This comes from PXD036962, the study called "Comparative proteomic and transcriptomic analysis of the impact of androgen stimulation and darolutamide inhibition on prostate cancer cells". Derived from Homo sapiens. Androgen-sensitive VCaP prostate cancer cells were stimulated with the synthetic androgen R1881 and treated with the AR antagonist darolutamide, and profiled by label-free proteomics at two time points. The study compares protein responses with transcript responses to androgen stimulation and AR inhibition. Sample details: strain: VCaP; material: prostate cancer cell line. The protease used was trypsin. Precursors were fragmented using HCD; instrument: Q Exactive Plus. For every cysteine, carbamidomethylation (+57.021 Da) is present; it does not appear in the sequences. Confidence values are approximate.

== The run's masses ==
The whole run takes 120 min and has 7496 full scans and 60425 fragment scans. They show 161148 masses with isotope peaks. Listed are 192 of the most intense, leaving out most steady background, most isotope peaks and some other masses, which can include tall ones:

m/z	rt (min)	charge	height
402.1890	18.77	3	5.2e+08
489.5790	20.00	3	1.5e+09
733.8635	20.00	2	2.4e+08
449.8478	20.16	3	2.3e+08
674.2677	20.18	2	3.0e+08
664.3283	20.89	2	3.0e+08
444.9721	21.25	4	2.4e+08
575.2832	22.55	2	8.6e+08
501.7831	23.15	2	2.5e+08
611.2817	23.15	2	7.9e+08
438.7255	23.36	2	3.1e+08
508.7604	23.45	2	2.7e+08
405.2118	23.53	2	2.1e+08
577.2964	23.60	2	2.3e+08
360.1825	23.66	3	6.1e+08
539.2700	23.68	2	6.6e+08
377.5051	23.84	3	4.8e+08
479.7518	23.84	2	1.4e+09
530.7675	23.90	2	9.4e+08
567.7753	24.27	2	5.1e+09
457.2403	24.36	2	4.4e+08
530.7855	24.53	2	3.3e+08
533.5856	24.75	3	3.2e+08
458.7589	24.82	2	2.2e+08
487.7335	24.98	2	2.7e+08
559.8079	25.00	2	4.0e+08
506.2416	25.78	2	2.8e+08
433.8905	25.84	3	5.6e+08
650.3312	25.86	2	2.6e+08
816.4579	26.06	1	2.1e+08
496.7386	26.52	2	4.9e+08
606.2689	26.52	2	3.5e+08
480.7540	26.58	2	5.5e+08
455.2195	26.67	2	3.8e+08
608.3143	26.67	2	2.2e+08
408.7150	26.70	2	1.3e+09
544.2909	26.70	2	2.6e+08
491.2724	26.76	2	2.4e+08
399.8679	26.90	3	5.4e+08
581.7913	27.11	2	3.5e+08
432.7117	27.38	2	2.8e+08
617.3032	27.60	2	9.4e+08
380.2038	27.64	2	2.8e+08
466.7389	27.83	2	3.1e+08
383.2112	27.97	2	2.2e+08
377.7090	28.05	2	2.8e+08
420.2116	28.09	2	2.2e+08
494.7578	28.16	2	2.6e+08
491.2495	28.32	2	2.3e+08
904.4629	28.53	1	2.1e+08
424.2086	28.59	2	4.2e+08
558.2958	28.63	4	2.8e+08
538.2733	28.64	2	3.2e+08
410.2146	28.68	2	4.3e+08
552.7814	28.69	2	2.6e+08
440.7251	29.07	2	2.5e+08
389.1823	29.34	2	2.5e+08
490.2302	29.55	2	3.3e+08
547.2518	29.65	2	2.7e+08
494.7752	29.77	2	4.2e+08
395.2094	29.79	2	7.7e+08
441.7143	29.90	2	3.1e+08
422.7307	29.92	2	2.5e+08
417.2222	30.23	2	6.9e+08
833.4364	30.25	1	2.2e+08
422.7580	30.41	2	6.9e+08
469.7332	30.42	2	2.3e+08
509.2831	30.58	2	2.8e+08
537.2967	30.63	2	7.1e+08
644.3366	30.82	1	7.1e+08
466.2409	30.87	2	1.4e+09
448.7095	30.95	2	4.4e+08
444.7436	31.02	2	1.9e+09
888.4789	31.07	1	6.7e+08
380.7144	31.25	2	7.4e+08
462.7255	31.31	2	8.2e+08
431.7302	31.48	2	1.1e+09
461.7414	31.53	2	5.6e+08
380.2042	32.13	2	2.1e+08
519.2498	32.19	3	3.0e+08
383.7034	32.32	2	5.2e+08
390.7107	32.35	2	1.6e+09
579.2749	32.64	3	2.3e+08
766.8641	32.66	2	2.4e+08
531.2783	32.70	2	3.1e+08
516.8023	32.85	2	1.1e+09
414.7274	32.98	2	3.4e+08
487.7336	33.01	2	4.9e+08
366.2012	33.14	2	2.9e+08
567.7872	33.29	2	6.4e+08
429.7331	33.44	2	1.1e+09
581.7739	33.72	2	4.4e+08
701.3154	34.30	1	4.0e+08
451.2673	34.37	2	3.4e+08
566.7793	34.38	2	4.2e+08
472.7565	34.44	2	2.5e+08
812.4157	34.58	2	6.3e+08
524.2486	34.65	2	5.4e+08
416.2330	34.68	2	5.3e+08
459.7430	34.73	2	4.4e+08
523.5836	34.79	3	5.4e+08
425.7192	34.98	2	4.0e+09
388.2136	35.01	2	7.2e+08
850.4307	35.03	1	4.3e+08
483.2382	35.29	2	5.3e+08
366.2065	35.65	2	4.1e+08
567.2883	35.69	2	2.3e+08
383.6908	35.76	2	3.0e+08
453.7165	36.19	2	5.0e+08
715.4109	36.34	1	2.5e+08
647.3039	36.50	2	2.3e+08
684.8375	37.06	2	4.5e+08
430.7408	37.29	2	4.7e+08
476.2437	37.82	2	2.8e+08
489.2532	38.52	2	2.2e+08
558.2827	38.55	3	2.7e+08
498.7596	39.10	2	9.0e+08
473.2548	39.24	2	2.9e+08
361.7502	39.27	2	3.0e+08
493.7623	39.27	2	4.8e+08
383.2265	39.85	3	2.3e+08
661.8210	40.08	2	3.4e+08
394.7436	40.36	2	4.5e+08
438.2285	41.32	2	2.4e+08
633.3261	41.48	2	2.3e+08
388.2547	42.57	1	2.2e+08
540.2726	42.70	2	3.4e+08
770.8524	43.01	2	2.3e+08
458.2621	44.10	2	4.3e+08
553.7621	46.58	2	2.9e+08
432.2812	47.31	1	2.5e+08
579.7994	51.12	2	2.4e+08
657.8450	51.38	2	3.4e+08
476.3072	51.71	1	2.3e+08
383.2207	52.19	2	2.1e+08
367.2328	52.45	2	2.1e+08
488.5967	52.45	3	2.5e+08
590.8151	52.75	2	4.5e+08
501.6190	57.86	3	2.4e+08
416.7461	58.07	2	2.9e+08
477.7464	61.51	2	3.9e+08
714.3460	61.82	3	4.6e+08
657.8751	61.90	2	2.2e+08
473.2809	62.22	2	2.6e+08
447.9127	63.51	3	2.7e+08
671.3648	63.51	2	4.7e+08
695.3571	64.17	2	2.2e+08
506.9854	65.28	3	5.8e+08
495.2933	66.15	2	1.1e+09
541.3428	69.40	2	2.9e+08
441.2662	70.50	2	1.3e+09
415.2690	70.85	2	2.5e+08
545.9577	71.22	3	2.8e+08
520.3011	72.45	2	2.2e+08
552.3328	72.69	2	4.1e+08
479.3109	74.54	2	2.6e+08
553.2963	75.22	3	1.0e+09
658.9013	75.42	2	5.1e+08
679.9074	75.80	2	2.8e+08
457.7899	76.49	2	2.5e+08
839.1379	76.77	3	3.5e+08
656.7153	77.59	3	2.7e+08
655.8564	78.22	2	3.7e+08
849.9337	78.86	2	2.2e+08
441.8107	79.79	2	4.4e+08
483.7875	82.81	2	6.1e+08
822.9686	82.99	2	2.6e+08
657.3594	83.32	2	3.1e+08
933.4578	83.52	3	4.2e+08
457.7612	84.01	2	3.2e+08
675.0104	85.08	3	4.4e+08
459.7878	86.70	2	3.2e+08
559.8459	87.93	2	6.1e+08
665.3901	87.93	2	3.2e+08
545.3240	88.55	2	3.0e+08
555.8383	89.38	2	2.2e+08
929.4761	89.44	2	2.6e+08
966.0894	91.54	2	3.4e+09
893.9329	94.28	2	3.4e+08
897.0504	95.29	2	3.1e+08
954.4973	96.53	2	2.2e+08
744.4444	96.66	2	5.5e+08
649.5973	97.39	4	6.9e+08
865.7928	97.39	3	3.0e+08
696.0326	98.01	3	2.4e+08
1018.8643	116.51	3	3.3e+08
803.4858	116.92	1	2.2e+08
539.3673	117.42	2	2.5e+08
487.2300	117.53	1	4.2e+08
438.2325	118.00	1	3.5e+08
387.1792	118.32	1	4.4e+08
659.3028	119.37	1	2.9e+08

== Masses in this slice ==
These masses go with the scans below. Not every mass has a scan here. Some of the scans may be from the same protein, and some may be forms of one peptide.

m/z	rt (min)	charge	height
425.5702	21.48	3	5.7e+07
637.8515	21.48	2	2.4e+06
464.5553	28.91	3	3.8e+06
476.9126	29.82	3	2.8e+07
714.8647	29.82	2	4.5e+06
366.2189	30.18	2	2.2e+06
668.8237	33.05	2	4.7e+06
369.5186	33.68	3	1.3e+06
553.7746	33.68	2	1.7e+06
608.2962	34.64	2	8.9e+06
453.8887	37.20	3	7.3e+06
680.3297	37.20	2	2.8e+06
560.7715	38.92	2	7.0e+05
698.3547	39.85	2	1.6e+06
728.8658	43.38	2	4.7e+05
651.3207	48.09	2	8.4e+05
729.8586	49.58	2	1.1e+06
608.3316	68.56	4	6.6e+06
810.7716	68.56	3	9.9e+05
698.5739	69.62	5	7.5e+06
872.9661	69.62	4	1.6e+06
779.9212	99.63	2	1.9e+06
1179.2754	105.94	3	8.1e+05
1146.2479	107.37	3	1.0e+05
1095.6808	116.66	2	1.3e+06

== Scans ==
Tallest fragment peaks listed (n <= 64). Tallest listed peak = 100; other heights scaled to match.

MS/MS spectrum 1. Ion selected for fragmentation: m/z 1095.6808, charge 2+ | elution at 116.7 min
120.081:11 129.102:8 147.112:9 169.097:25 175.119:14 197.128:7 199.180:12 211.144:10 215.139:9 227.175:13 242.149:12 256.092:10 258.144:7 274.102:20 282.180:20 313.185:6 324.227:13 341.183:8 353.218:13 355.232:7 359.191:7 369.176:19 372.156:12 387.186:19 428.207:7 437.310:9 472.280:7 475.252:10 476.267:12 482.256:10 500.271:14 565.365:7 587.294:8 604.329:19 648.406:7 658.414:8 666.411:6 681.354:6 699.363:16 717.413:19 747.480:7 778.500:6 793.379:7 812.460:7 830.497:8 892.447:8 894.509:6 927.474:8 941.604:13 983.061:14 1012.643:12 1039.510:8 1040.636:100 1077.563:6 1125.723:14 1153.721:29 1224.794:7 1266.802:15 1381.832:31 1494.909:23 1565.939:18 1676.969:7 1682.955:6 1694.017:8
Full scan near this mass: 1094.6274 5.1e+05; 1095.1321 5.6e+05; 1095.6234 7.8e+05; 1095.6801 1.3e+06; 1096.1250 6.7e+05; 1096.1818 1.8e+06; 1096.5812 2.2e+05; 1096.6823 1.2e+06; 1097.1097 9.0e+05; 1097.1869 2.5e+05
Call: IIPAIATTNAVIAGLIVLEGLK
ID confidence: 0.90
Interpreted peaks:
129.102 y(1)-H2O
147.112 y(1)
199.180 a(2)
227.175 b(2)
324.227 b(3)
658.414 y(6)
941.604 y(9)
1012.643 y(10)
1125.723 y(11)
1224.794 y(12)

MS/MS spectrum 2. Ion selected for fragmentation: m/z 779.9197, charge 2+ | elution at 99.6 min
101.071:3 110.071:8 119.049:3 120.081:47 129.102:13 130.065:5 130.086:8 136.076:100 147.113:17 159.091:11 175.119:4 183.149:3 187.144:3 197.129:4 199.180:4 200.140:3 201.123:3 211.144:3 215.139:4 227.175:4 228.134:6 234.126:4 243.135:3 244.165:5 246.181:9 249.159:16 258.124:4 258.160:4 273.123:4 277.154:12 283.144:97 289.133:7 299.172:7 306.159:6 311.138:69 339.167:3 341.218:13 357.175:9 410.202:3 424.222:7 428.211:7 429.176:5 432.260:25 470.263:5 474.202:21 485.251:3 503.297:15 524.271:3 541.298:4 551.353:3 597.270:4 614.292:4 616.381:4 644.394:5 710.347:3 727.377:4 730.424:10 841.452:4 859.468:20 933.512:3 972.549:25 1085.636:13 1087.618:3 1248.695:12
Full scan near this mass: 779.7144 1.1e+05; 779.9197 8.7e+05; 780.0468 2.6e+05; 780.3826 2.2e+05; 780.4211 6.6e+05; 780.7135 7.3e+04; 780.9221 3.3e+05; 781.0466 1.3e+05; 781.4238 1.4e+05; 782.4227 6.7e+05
Call: YFYLLENLAWVK
ID confidence: 0.50
Other possibilities: YFYLLENIAWVK [0.50]
The sequence fits with Ile and with Leu.
Interpreted peaks, assuming the first:
120.081 imm. F
129.102 y(1)-H2O
130.086 y(1)-NH3
136.076 imm. Y
147.113 y(1)
159.091 imm. W
199.180 int LL-CO
200.140 int NL-CO
215.139 int LE-CO
227.175 int LL
228.134 int NL
243.135 int LE
246.181 y(2)
249.159 int YL-CO
258.124 int AW
277.154 int YL
283.144 a(2)
299.172 int NLA
311.138 b(2)
339.167 int LEN-H2O
357.175 int LEN
424.222 int FYL
428.211 int ENLA
432.260 y(3)
470.263 int LLEN
474.202 b(3)
485.251 int NLAW
503.297 y(4)
616.381 y(5)
730.424 y(6)
841.452 y(7)-H2O
859.468 y(7)
972.549 y(8)
1085.636 y(9)
1248.695 y(10)

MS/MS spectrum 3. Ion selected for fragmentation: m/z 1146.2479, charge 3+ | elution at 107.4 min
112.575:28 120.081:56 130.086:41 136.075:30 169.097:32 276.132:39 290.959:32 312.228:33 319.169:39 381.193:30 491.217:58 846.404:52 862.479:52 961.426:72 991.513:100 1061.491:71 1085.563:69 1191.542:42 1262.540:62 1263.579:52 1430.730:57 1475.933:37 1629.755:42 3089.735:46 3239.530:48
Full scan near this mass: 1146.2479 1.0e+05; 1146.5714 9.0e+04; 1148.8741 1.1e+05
Call: HADGLALALEPALASPAGAANFLAMVDNLQGDSGR via the M+3 peak
ID confidence: 0.55
Other possibilities: HADGLALALEPALASPAGAAN[Deamidated]FLAMVDNLQGDSGR via the M+2 peak [0.05]; anything else [0.40]
Deamidation and a 13C precursor both add about 1 Da.
Interpreted peaks, assuming the first:
120.081 imm. F
319.169 y(3)
491.217 y(5)
846.404 y(8)
862.479 b(9)
961.426 y(9)
991.513 b(10)
1191.542 y(11)
1430.730 b(15)

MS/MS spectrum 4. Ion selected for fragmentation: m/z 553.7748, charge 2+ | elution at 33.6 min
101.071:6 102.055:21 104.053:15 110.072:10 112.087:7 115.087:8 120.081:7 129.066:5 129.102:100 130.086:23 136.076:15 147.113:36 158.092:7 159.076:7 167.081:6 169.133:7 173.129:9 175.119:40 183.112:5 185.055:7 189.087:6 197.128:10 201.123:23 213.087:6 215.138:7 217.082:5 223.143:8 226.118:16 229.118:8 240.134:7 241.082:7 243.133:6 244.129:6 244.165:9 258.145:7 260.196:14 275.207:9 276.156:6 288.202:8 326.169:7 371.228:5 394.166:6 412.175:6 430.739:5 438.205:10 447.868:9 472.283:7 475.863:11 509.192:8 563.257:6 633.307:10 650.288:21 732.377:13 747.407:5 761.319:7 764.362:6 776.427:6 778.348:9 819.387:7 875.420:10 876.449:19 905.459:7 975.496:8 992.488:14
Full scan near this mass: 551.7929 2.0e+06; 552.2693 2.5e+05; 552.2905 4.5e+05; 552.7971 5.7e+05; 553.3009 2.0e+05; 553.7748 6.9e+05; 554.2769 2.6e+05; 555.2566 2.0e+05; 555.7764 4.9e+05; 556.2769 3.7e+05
Call: MDKVEDELK
ID confidence: 0.99
Interpreted peaks:
102.055 imm. E
104.053 imm. M
129.102 y(1)-H2O
130.086 y(1)-NH3
147.113 y(1)
260.196 y(2)
371.228 y(3)-H2O
430.739 y(7)^2
633.307 y(5)
732.377 y(6)
975.496 y(8)

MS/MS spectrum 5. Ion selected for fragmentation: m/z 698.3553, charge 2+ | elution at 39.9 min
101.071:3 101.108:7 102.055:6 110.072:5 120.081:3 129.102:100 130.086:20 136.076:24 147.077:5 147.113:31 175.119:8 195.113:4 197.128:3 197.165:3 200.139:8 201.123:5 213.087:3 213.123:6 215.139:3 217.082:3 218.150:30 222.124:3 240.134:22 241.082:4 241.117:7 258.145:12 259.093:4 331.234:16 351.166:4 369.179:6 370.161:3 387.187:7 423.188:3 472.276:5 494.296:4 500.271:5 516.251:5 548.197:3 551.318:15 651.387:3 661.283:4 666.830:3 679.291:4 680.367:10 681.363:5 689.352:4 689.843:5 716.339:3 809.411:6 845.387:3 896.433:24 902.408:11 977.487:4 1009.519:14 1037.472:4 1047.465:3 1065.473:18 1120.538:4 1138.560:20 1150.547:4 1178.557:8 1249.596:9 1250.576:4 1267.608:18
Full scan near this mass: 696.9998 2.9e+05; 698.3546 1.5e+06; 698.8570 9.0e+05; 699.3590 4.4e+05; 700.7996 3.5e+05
Call: KEELSEEGYLAK
ID confidence: 0.99
Interpreted peaks:
101.108 a(1)
102.055 imm. E
129.102 y(1)-H2O
130.086 y(1)-NH3
136.076 imm. Y
147.113 y(1)
200.139 y(2)-H2O
201.123 y(2)-NH3
217.082 int SE
218.150 y(2)
240.134 b(2)-H2O
241.082 int EE-H2O
241.117 b(2)-NH3
258.145 b(2)
259.093 int EE
331.234 y(3)
369.179 b(3)-H2O
370.161 b(3)-NH3
387.187 b(3)
472.276 a(4)
494.296 y(4)
500.271 b(4)
551.318 y(5)
680.367 y(6)
689.352 p-H2O^2
689.843 p-NH3^2
716.339 b(6)
809.411 y(7)
845.387 b(7)
896.433 y(8)
902.408 b(8)
1009.519 y(9)
1037.472 a(9)
1047.465 b(9)-H2O
1065.473 b(9)
1138.560 y(10)
1178.557 b(10)
1249.596 b(11)
1250.576 y(11)-NH3
1267.608 y(11)

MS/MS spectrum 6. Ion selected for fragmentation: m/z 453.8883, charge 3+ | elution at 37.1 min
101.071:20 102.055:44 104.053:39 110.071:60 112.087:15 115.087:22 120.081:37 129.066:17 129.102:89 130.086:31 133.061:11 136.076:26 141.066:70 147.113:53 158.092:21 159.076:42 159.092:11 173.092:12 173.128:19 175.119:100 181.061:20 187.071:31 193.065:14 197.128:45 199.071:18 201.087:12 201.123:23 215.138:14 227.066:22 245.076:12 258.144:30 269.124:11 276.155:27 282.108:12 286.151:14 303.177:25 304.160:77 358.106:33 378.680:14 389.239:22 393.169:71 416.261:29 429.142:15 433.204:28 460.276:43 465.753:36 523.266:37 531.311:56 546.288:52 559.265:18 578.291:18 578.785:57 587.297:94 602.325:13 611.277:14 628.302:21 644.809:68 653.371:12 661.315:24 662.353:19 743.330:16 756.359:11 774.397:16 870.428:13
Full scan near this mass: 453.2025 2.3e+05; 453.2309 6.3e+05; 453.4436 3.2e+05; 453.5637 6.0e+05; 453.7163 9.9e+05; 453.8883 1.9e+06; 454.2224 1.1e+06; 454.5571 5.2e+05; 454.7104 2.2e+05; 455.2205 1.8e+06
Call: ADQDRLDLEER
ID confidence: 0.99
Interpreted peaks:
101.071 imm. Q
102.055 imm. E
112.087 imm. R-NH3
158.092 y(1)-NH3
159.076 a(2)
175.119 y(1)
187.071 b(2)
286.151 y(2)-H2O
304.160 y(2)
433.204 y(3)
465.753 y(7)^2
523.266 y(8)^2
546.288 y(4)
578.291 y(9)-H2O^2
578.785 y(9)-NH3^2
587.297 y(9)^2
644.809 y(10)^2
661.315 y(5)
774.397 y(6)
Probable co-eluting peptide: EDMAALEK, charge 2, m/z 453.72; its peaks: y(1) 147.113, b(2) 245.076, y(2) 276.155, y(3) 389.239, y(4) 460.276, y(5) 531.311, y(6) 662.353

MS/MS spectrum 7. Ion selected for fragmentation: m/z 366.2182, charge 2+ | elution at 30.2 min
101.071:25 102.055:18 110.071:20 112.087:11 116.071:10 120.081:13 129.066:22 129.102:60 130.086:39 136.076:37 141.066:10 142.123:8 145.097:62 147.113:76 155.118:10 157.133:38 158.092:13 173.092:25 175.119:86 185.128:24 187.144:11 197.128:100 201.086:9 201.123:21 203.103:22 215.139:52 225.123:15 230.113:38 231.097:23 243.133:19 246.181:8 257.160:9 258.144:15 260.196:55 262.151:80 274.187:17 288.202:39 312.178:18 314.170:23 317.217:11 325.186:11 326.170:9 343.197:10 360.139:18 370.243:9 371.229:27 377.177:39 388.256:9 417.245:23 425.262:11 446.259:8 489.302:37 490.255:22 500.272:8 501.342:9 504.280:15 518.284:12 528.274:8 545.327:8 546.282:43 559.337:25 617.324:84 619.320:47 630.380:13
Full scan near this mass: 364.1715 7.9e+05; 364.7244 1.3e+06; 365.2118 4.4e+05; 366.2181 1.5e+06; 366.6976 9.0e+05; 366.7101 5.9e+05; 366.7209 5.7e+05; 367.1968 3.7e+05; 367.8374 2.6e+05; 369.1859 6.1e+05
Call: TALEAVK
ID confidence: 0.40
Other possibilities: TAVAIEK [0.35]; TLAEVAK [0.25]
More than one peptide fits the precursor and some of the fragments.
Interpreted peaks, assuming the first:
102.055 imm. E
129.102 y(1)-H2O
130.086 y(1)-NH3
145.097 a(2)
147.113 y(1)
173.092 b(2)
246.181 y(2)
317.217 y(3)
446.259 y(4)
630.380 y(6)

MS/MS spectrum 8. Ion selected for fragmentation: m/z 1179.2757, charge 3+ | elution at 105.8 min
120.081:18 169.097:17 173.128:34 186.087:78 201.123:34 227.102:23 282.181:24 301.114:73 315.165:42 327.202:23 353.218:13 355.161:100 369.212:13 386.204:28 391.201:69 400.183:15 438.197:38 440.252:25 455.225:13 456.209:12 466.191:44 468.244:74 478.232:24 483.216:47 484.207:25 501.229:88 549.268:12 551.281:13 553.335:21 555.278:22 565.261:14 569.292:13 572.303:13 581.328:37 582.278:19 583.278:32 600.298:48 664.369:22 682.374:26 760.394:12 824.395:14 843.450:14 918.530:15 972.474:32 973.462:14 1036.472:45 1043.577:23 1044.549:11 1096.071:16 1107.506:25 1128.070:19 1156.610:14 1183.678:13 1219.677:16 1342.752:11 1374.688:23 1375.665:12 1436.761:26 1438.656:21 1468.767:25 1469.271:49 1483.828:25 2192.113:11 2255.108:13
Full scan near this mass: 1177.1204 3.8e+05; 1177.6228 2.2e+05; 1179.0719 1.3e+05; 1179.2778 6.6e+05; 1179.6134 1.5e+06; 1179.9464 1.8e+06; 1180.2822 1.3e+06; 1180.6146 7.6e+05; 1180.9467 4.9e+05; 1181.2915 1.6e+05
Call: SLNADVPEQLITPLVSLGHISMLAPDQFASPM[Oxidation]K
ID confidence: 0.90
Interpreted peaks:
120.081 imm. F
173.128 a(2)
201.123 b(2)
282.181 int LAP
301.114 int NAD
315.165 b(3)
327.202 y(3)-CH4SO
355.161 int PEQ
386.204 b(4)
391.201 y(3)
400.183 int NADV
468.244 int PEQL
478.232 y(4)
483.216 b(5)-H2O
484.207 b(5)-NH3
501.229 b(5)
549.268 y(5)
572.303 a(6)
581.328 int PEQLI
582.278 b(6)-H2O
583.278 b(6)-NH3
600.298 b(6)
682.374 int PEQLIT
760.394 y(7)-CH4SO
824.395 y(7)
972.474 y(9)-CH4SO
973.462 y(18)^2
1036.472 y(9)
1107.506 y(10)
1128.070 y(21)^2
1436.761 y(27)-CH4SO^2
1438.656 y(13)
1468.767 y(27)^2
1469.271 y(27)^2 13C

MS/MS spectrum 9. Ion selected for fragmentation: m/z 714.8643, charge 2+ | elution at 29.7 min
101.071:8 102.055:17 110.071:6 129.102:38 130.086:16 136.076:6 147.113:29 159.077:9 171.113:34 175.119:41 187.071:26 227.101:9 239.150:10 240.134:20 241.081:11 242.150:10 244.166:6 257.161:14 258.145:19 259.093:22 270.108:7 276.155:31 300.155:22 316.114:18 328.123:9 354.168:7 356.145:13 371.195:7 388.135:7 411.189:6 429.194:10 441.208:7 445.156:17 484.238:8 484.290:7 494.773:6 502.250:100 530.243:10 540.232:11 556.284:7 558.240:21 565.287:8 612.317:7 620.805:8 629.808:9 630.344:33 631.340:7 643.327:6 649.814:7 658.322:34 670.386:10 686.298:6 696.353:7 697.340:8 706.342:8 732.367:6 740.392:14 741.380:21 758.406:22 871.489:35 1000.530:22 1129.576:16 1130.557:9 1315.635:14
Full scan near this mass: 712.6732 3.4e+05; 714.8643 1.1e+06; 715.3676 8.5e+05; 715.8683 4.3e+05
Call: IGEEEIQKPEEK
ID confidence: 0.99
Interpreted peaks:
101.071 imm. Q
102.055 imm. E
129.102 y(1)-H2O
130.086 y(1)-NH3
147.113 y(1)
159.077 int GE-CO
171.113 b(2)
187.071 int GE
227.101 int PE
241.081 int EE-H2O
242.150 int IQ
257.161 int QK
258.145 y(2)-H2O
259.093 int EE
276.155 y(2)
300.155 b(3)
316.114 int GEE
356.145 int PEE
371.195 y(6)-NH3^2
388.135 int EEE
411.189 b(4)-H2O
429.194 b(4)
445.156 int GEEE
484.238 y(4)-H2O
502.250 y(4)
530.243 a(5)
540.232 b(5)-H2O
556.284 y(9)-H2O^2
558.240 b(5)
565.287 y(9)^2
620.805 y(10)-H2O^2
629.808 y(10)^2
630.344 y(5)
649.814 y(11)-NH3^2
658.322 y(11)^2
740.392 y(6)-H2O
741.380 y(6)-NH3
758.406 y(6)
871.489 y(7)
1000.530 y(8)
1129.576 y(9)
1315.635 y(11)

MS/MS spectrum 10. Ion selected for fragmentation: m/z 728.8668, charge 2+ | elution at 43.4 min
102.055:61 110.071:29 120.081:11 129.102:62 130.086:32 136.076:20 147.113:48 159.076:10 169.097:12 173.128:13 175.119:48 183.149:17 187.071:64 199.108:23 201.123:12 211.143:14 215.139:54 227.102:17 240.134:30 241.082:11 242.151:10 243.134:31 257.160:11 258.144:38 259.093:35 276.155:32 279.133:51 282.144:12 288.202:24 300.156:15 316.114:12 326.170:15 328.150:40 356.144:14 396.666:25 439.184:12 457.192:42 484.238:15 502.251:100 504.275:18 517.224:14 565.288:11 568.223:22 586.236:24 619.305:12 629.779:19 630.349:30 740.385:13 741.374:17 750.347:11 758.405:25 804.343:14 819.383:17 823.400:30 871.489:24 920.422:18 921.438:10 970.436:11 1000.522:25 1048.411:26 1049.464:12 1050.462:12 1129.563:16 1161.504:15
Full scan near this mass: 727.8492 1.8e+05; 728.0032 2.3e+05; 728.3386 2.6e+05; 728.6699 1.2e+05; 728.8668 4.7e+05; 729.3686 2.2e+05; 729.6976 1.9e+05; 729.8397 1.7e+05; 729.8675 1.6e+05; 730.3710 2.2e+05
Against scan 9, this peptide measures about 28.01 Da heavier. Shared peaks include that scan's y(2), y(4), y(5), y(6), y(7), y(8), y(9) and y(9)^2. Moved by the same mass: that scan's b(3) to 328.150, b(4) to 457.192, b(5) to 586.236.
Call: [Formyl]-IGEEEIQKPEEK
ID confidence: 0.90
Interpreted peaks:
102.055 imm. E
129.102 y(1)-H2O
130.086 y(1)-NH3
147.113 y(1)
199.108 b(2)
258.144 y(2)-H2O
276.155 y(2)
300.156 a(3)
316.114 int GEE
328.150 b(3)
356.144 int PEE
439.184 b(4)-H2O
457.192 b(4)
484.238 y(4)-H2O
502.251 y(4)
565.288 y(9)^2
568.223 b(5)-H2O
586.236 b(5)
630.349 y(5)
741.374 y(6)-NH3
758.405 y(6)
871.489 y(7)
1000.522 y(8)
1129.563 y(9)

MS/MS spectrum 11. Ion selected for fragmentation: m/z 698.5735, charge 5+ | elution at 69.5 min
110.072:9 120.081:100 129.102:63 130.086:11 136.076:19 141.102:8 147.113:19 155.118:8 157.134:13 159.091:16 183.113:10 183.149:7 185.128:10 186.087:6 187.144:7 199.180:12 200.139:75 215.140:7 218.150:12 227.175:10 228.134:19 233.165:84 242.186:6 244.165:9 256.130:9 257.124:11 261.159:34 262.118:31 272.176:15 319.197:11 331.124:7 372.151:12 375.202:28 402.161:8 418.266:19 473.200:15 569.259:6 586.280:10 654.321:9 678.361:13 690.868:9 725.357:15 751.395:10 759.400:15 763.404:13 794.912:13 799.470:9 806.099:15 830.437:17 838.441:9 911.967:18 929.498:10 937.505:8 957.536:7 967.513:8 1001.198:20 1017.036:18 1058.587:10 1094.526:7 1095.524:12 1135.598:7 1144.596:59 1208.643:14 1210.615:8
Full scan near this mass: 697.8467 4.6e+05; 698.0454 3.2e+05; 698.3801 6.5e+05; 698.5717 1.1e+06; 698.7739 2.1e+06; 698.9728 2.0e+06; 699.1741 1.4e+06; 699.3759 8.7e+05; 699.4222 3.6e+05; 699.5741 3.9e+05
Call: IFNITDNAAIKPGTPLYAAHFRPGQYVDVTAK
ID confidence: 0.99
Interpreted peaks:
110.072 imm. H
120.081 imm. F
129.102 y(1)-H2O
130.086 y(1)-NH3
136.076 imm. Y
147.113 y(1)
157.134 int AI-CO
185.128 int AI
186.087 int NA
187.144 int IT-CO
200.139 y(2)-H2O
215.140 int IT
218.150 y(2)
228.134 int NI
233.165 a(2)
242.186 int IK
256.130 int PGT
257.124 int NAA
261.159 b(2)
262.118 int FN
319.197 y(3)
331.124 int TDN
372.151 int DNAA
375.202 b(3)
402.161 int TDNA
418.266 y(4)
690.868 y(12)^2
759.400 y(13)^2
763.404 y(21)^3
794.912 y(14)^2
806.099 y(22)^3
830.437 y(15)^2
911.967 y(16)^2
967.513 y(27)^3
1001.198 y(28)^3
1017.036 y(18)^2
1135.598 y(21)-H2O^2
1144.596 y(21)^2
1208.643 y(22)^2

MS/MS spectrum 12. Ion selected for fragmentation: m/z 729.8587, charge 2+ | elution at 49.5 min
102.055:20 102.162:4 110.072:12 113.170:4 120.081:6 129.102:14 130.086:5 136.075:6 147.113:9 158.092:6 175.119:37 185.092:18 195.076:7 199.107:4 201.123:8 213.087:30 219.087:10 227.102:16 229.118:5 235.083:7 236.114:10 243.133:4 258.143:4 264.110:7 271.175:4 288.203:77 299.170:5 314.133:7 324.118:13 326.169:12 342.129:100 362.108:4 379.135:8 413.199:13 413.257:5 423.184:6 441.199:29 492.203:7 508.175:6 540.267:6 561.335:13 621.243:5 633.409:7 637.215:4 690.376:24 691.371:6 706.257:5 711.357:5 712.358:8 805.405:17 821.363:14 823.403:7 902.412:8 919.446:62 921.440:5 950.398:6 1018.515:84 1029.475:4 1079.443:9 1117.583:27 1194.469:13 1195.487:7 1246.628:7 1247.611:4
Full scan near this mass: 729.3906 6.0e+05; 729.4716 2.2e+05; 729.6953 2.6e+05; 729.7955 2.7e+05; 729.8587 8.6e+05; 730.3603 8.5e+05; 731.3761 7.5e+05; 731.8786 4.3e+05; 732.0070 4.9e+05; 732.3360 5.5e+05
Call: DPEVVNDESSLVR
ID confidence: 0.98
Interpreted peaks:
102.055 imm. E
158.092 y(1)-NH3
175.119 y(1)
185.092 a(2)
195.076 b(2)-H2O
199.107 int PE-CO
201.123 int SL
213.087 b(2)
227.102 int PE
229.118 int EV
314.133 a(3)
324.118 b(3)-H2O
326.169 int PEV
342.129 b(3)
423.184 b(4)-H2O
441.199 b(4)
540.267 b(5)
561.335 y(5)
690.376 y(6)
805.405 y(7)
902.412 y(8)-NH3
919.446 y(8)
1018.515 y(9)
1117.583 y(10)
1246.628 y(11)

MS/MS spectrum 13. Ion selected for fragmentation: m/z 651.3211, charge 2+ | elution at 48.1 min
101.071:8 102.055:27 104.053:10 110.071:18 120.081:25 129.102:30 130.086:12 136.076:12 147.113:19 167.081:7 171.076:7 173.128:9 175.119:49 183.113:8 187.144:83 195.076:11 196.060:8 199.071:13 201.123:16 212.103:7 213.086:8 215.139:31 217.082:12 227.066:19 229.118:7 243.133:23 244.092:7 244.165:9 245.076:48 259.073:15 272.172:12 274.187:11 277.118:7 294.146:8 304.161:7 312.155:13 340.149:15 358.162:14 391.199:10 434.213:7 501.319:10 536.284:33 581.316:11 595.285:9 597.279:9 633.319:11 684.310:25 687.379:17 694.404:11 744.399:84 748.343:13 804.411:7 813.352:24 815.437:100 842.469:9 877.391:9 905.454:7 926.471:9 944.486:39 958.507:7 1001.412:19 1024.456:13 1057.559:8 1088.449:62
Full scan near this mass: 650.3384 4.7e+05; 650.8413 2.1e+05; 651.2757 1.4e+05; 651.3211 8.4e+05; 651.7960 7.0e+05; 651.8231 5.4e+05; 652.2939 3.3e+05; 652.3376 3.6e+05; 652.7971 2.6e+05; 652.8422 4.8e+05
Call: EDLEAGGENLVR
ID confidence: 0.99
Interpreted peaks:
102.055 a(1)
175.119 y(1)
217.082 a(2)
227.066 b(2)-H2O
244.092 int GGE
245.076 b(2)
274.187 y(2)
340.149 b(3)-H2O
358.162 b(3)
501.319 y(4)
687.379 y(6)
744.399 y(7)
815.437 y(8)
926.471 y(9)-H2O
944.486 y(9)
1057.559 y(10)
Probable co-eluting peptide: TLSGMESYCVR, charge 2, m/z 651.80; its peaks: b(2) 215.139, y(4) 597.279, y(5) 684.310, y(6) 813.352, y(8) 1001.412, y(9) 1088.449

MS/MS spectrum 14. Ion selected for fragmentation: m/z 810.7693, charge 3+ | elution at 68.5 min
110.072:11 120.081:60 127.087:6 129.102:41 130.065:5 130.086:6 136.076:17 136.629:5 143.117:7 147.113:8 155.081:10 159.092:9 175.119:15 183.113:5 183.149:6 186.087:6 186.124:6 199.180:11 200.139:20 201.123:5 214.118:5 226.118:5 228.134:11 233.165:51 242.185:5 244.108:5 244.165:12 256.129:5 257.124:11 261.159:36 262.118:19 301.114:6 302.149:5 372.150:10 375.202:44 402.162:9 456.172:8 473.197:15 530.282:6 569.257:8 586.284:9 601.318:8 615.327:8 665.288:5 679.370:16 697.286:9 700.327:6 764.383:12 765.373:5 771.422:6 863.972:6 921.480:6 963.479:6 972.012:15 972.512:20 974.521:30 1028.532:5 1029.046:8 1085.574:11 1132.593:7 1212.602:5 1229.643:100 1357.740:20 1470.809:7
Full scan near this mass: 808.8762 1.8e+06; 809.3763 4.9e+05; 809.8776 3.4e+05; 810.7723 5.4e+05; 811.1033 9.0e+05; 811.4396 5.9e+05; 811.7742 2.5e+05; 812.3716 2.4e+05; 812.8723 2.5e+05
Compared with scan 11, the neutral mass is about 1058.55 Da lighter. Shared peaks include scan 11's b(2) and b(3). Moved by the same mass, divided by the ion's charge: that scan's y(21)^2 to 615.327 (y(11)^2 here), y(22)^2 to 679.370 (y(12)^2 here).
Call: IFNITDNAAIKPGTPLYAAHFR
ID confidence: 0.99
Interpreted peaks:
110.072 imm. H
120.081 imm. F
127.087 int PG-CO
136.076 imm. Y
155.081 int PG
175.119 y(1)
186.087 int NA
200.139 int NI-CO
228.134 int NI
233.165 a(2)
242.185 int IK
256.129 int PGT
257.124 int NAA
261.159 b(2)
262.118 int FN
301.114 int DNA
372.150 int DNAA
375.202 b(3)
402.162 int TDNA
530.282 y(4)
601.318 y(5)
615.327 y(11)^2
679.370 y(12)^2
764.383 y(6)
771.422 y(14)^2
863.972 y(16)^2
921.480 y(17)^2
972.012 y(18)^2
972.512 y(18)^2 13C
974.521 y(8)
1085.574 y(20)^2
1132.593 y(10)
1212.602 y(11)-NH3
1229.643 y(11)
1357.740 y(12)
1470.809 y(13)

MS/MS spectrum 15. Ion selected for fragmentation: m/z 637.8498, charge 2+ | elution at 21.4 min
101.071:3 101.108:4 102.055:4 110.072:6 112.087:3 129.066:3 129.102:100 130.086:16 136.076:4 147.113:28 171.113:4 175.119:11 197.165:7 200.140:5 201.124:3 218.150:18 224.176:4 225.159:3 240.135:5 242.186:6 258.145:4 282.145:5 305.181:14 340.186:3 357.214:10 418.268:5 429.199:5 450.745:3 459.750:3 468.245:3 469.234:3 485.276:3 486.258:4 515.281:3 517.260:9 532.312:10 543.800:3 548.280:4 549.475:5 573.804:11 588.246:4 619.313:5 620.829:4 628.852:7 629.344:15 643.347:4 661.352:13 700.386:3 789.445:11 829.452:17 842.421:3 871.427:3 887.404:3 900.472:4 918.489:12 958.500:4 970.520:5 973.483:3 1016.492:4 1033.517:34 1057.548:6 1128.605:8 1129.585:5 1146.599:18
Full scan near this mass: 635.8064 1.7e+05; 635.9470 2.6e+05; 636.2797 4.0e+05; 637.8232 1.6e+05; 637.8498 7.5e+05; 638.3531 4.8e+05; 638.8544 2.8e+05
Call: KLDEKENLSAK
ID confidence: 0.99
Interpreted peaks:
101.108 a(1)
102.055 imm. E
129.102 y(1)-H2O
130.086 y(1)-NH3
147.113 y(1)
200.140 y(2)-H2O
201.124 y(2)-NH3
218.150 y(2)
224.176 b(2)-H2O
225.159 b(2)-NH3
242.186 b(2)
258.145 y(5)-NH3^2
305.181 y(3)
340.186 b(3)-NH3
357.214 b(3)
418.268 y(4)
450.745 y(8)-H2O^2
459.750 y(8)^2
468.245 b(4)-H2O
469.234 b(4)-NH3
486.258 b(4)
515.281 y(5)-NH3
517.260 y(9)^2
532.312 y(5)
573.804 y(10)^2
628.852 p-H2O^2
629.344 p-NH3^2
643.347 y(6)-H2O
661.352 y(6)
789.445 y(7)
900.472 y(8)-H2O
918.489 y(8)
970.520 b(8)
1016.492 y(9)-NH3
1033.517 y(9)
1057.548 b(9)
1128.605 b(10)
1129.585 y(10)-NH3
1146.599 y(10)

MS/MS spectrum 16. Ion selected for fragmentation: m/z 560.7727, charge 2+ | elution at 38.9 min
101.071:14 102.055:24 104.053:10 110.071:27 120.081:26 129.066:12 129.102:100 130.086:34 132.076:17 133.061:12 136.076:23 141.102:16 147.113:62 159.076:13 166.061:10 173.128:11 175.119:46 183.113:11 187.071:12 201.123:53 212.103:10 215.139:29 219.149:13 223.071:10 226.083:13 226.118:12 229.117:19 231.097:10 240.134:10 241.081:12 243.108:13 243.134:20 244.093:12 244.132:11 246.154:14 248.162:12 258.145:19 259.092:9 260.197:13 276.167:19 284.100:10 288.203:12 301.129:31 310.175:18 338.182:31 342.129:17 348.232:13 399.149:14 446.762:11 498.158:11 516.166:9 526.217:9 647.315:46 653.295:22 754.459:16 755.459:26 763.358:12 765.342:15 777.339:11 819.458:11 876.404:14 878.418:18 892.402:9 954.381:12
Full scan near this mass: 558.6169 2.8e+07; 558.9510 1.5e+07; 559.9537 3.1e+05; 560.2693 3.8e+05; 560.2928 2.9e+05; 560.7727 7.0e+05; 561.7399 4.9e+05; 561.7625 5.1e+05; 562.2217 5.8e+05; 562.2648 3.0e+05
Call: NQLCDLETK
ID confidence: 0.65
Other possibilities: anything else [0.35]
Interpreted peaks:
101.071 imm. Q
102.055 imm. E
129.102 y(1)-H2O
130.086 y(1)-NH3
147.113 y(1)
226.083 b(2)-NH3
243.108 b(2)
248.162 y(2)
338.182 b(3)-H2O
765.342 y(6)
878.418 y(7)

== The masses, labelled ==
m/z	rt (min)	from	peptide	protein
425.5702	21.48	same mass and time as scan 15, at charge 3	KLDEKENLSAK	UBA2
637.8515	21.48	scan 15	KLDEKENLSAK	UBA2
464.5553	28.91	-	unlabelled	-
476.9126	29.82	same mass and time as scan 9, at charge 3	IGEEEIQKPEEK	SF3A1
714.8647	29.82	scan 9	IGEEEIQKPEEK	SF3A1
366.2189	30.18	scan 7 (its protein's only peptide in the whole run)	TALEAVK (only a guess)	LRCH4, if the peptide is right (rests on one peptide)
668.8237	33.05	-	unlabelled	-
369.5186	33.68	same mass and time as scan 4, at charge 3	MDKVEDELK	SMC1A
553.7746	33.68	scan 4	MDKVEDELK	SMC1A
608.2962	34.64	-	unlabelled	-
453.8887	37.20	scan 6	ADQDRLDLEER	SMC1A
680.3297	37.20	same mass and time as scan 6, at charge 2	ADQDRLDLEER	SMC1A
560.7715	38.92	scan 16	NQLCDLETK (uncertain)	DNMT1, if the peptide is right
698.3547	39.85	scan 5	KEELSEEGYLAK	DNMT1
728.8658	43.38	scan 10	[Formyl]-IGEEEIQKPEEK	SF3A1
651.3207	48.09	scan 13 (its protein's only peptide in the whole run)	EDLEAGGENLVR	PRDM15 (rests on one peptide)
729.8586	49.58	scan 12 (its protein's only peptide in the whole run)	DPEVVNDESSLVR	BACE2 (rests on one peptide)
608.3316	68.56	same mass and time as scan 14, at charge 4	IFNITDNAAIKPGTPLYAAHFR	MRPL3
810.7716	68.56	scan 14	IFNITDNAAIKPGTPLYAAHFR	MRPL3
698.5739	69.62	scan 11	IFNITDNAAIKPGTPLYAAHFRPGQYVDVTAK	MRPL3
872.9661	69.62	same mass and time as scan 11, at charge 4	IFNITDNAAIKPGTPLYAAHFRPGQYVDVTAK	MRPL3
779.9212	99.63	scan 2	YFYLLENLAWVK (I or L uncertain)	PDS5A (or a close relative)
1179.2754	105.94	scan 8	SLNADVPEQLITPLVSLGHISMLAPDQFASPM[Oxidation]K	PDS5A
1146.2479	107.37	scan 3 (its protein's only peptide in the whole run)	HADGLALALEPALASPAGAANFLAMVDNLQGDSGR via the M+3 peak (uncertain)	BACE2, if the peptide is right (rests on one peptide)
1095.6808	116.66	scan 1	IIPAIATTNAVIAGLIVLEGLK	UBA2

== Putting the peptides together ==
- Scans 1 and 15: 2 peptides of SUMO-activating enzyme subunit 2 (UBA2, Q9UBT2). These scans cover residues 383-404 and 613-623 of its 640 residues.
- Scans 2 and 8: 2 peptides of Sister chromatid cohesion protein PDS5 homolog A (PDS5A, Q29RF7). These scans cover residues 138-149 and 764-796 of its 1337 residues. 1 of the peptides could also come from a close relative.
- Scans 4 and 6: 2 peptides of Structural maintenance of chromosomes protein 1A (SMC1A, Q14683). These scans cover residues 256-264 and 402-412 of its 1233 residues.
- Scans 11 and 14: 2 peptides of Large ribosomal subunit protein uL3m (MRPL3, P09001). These scans cover residues 178-209 of its 348 residues.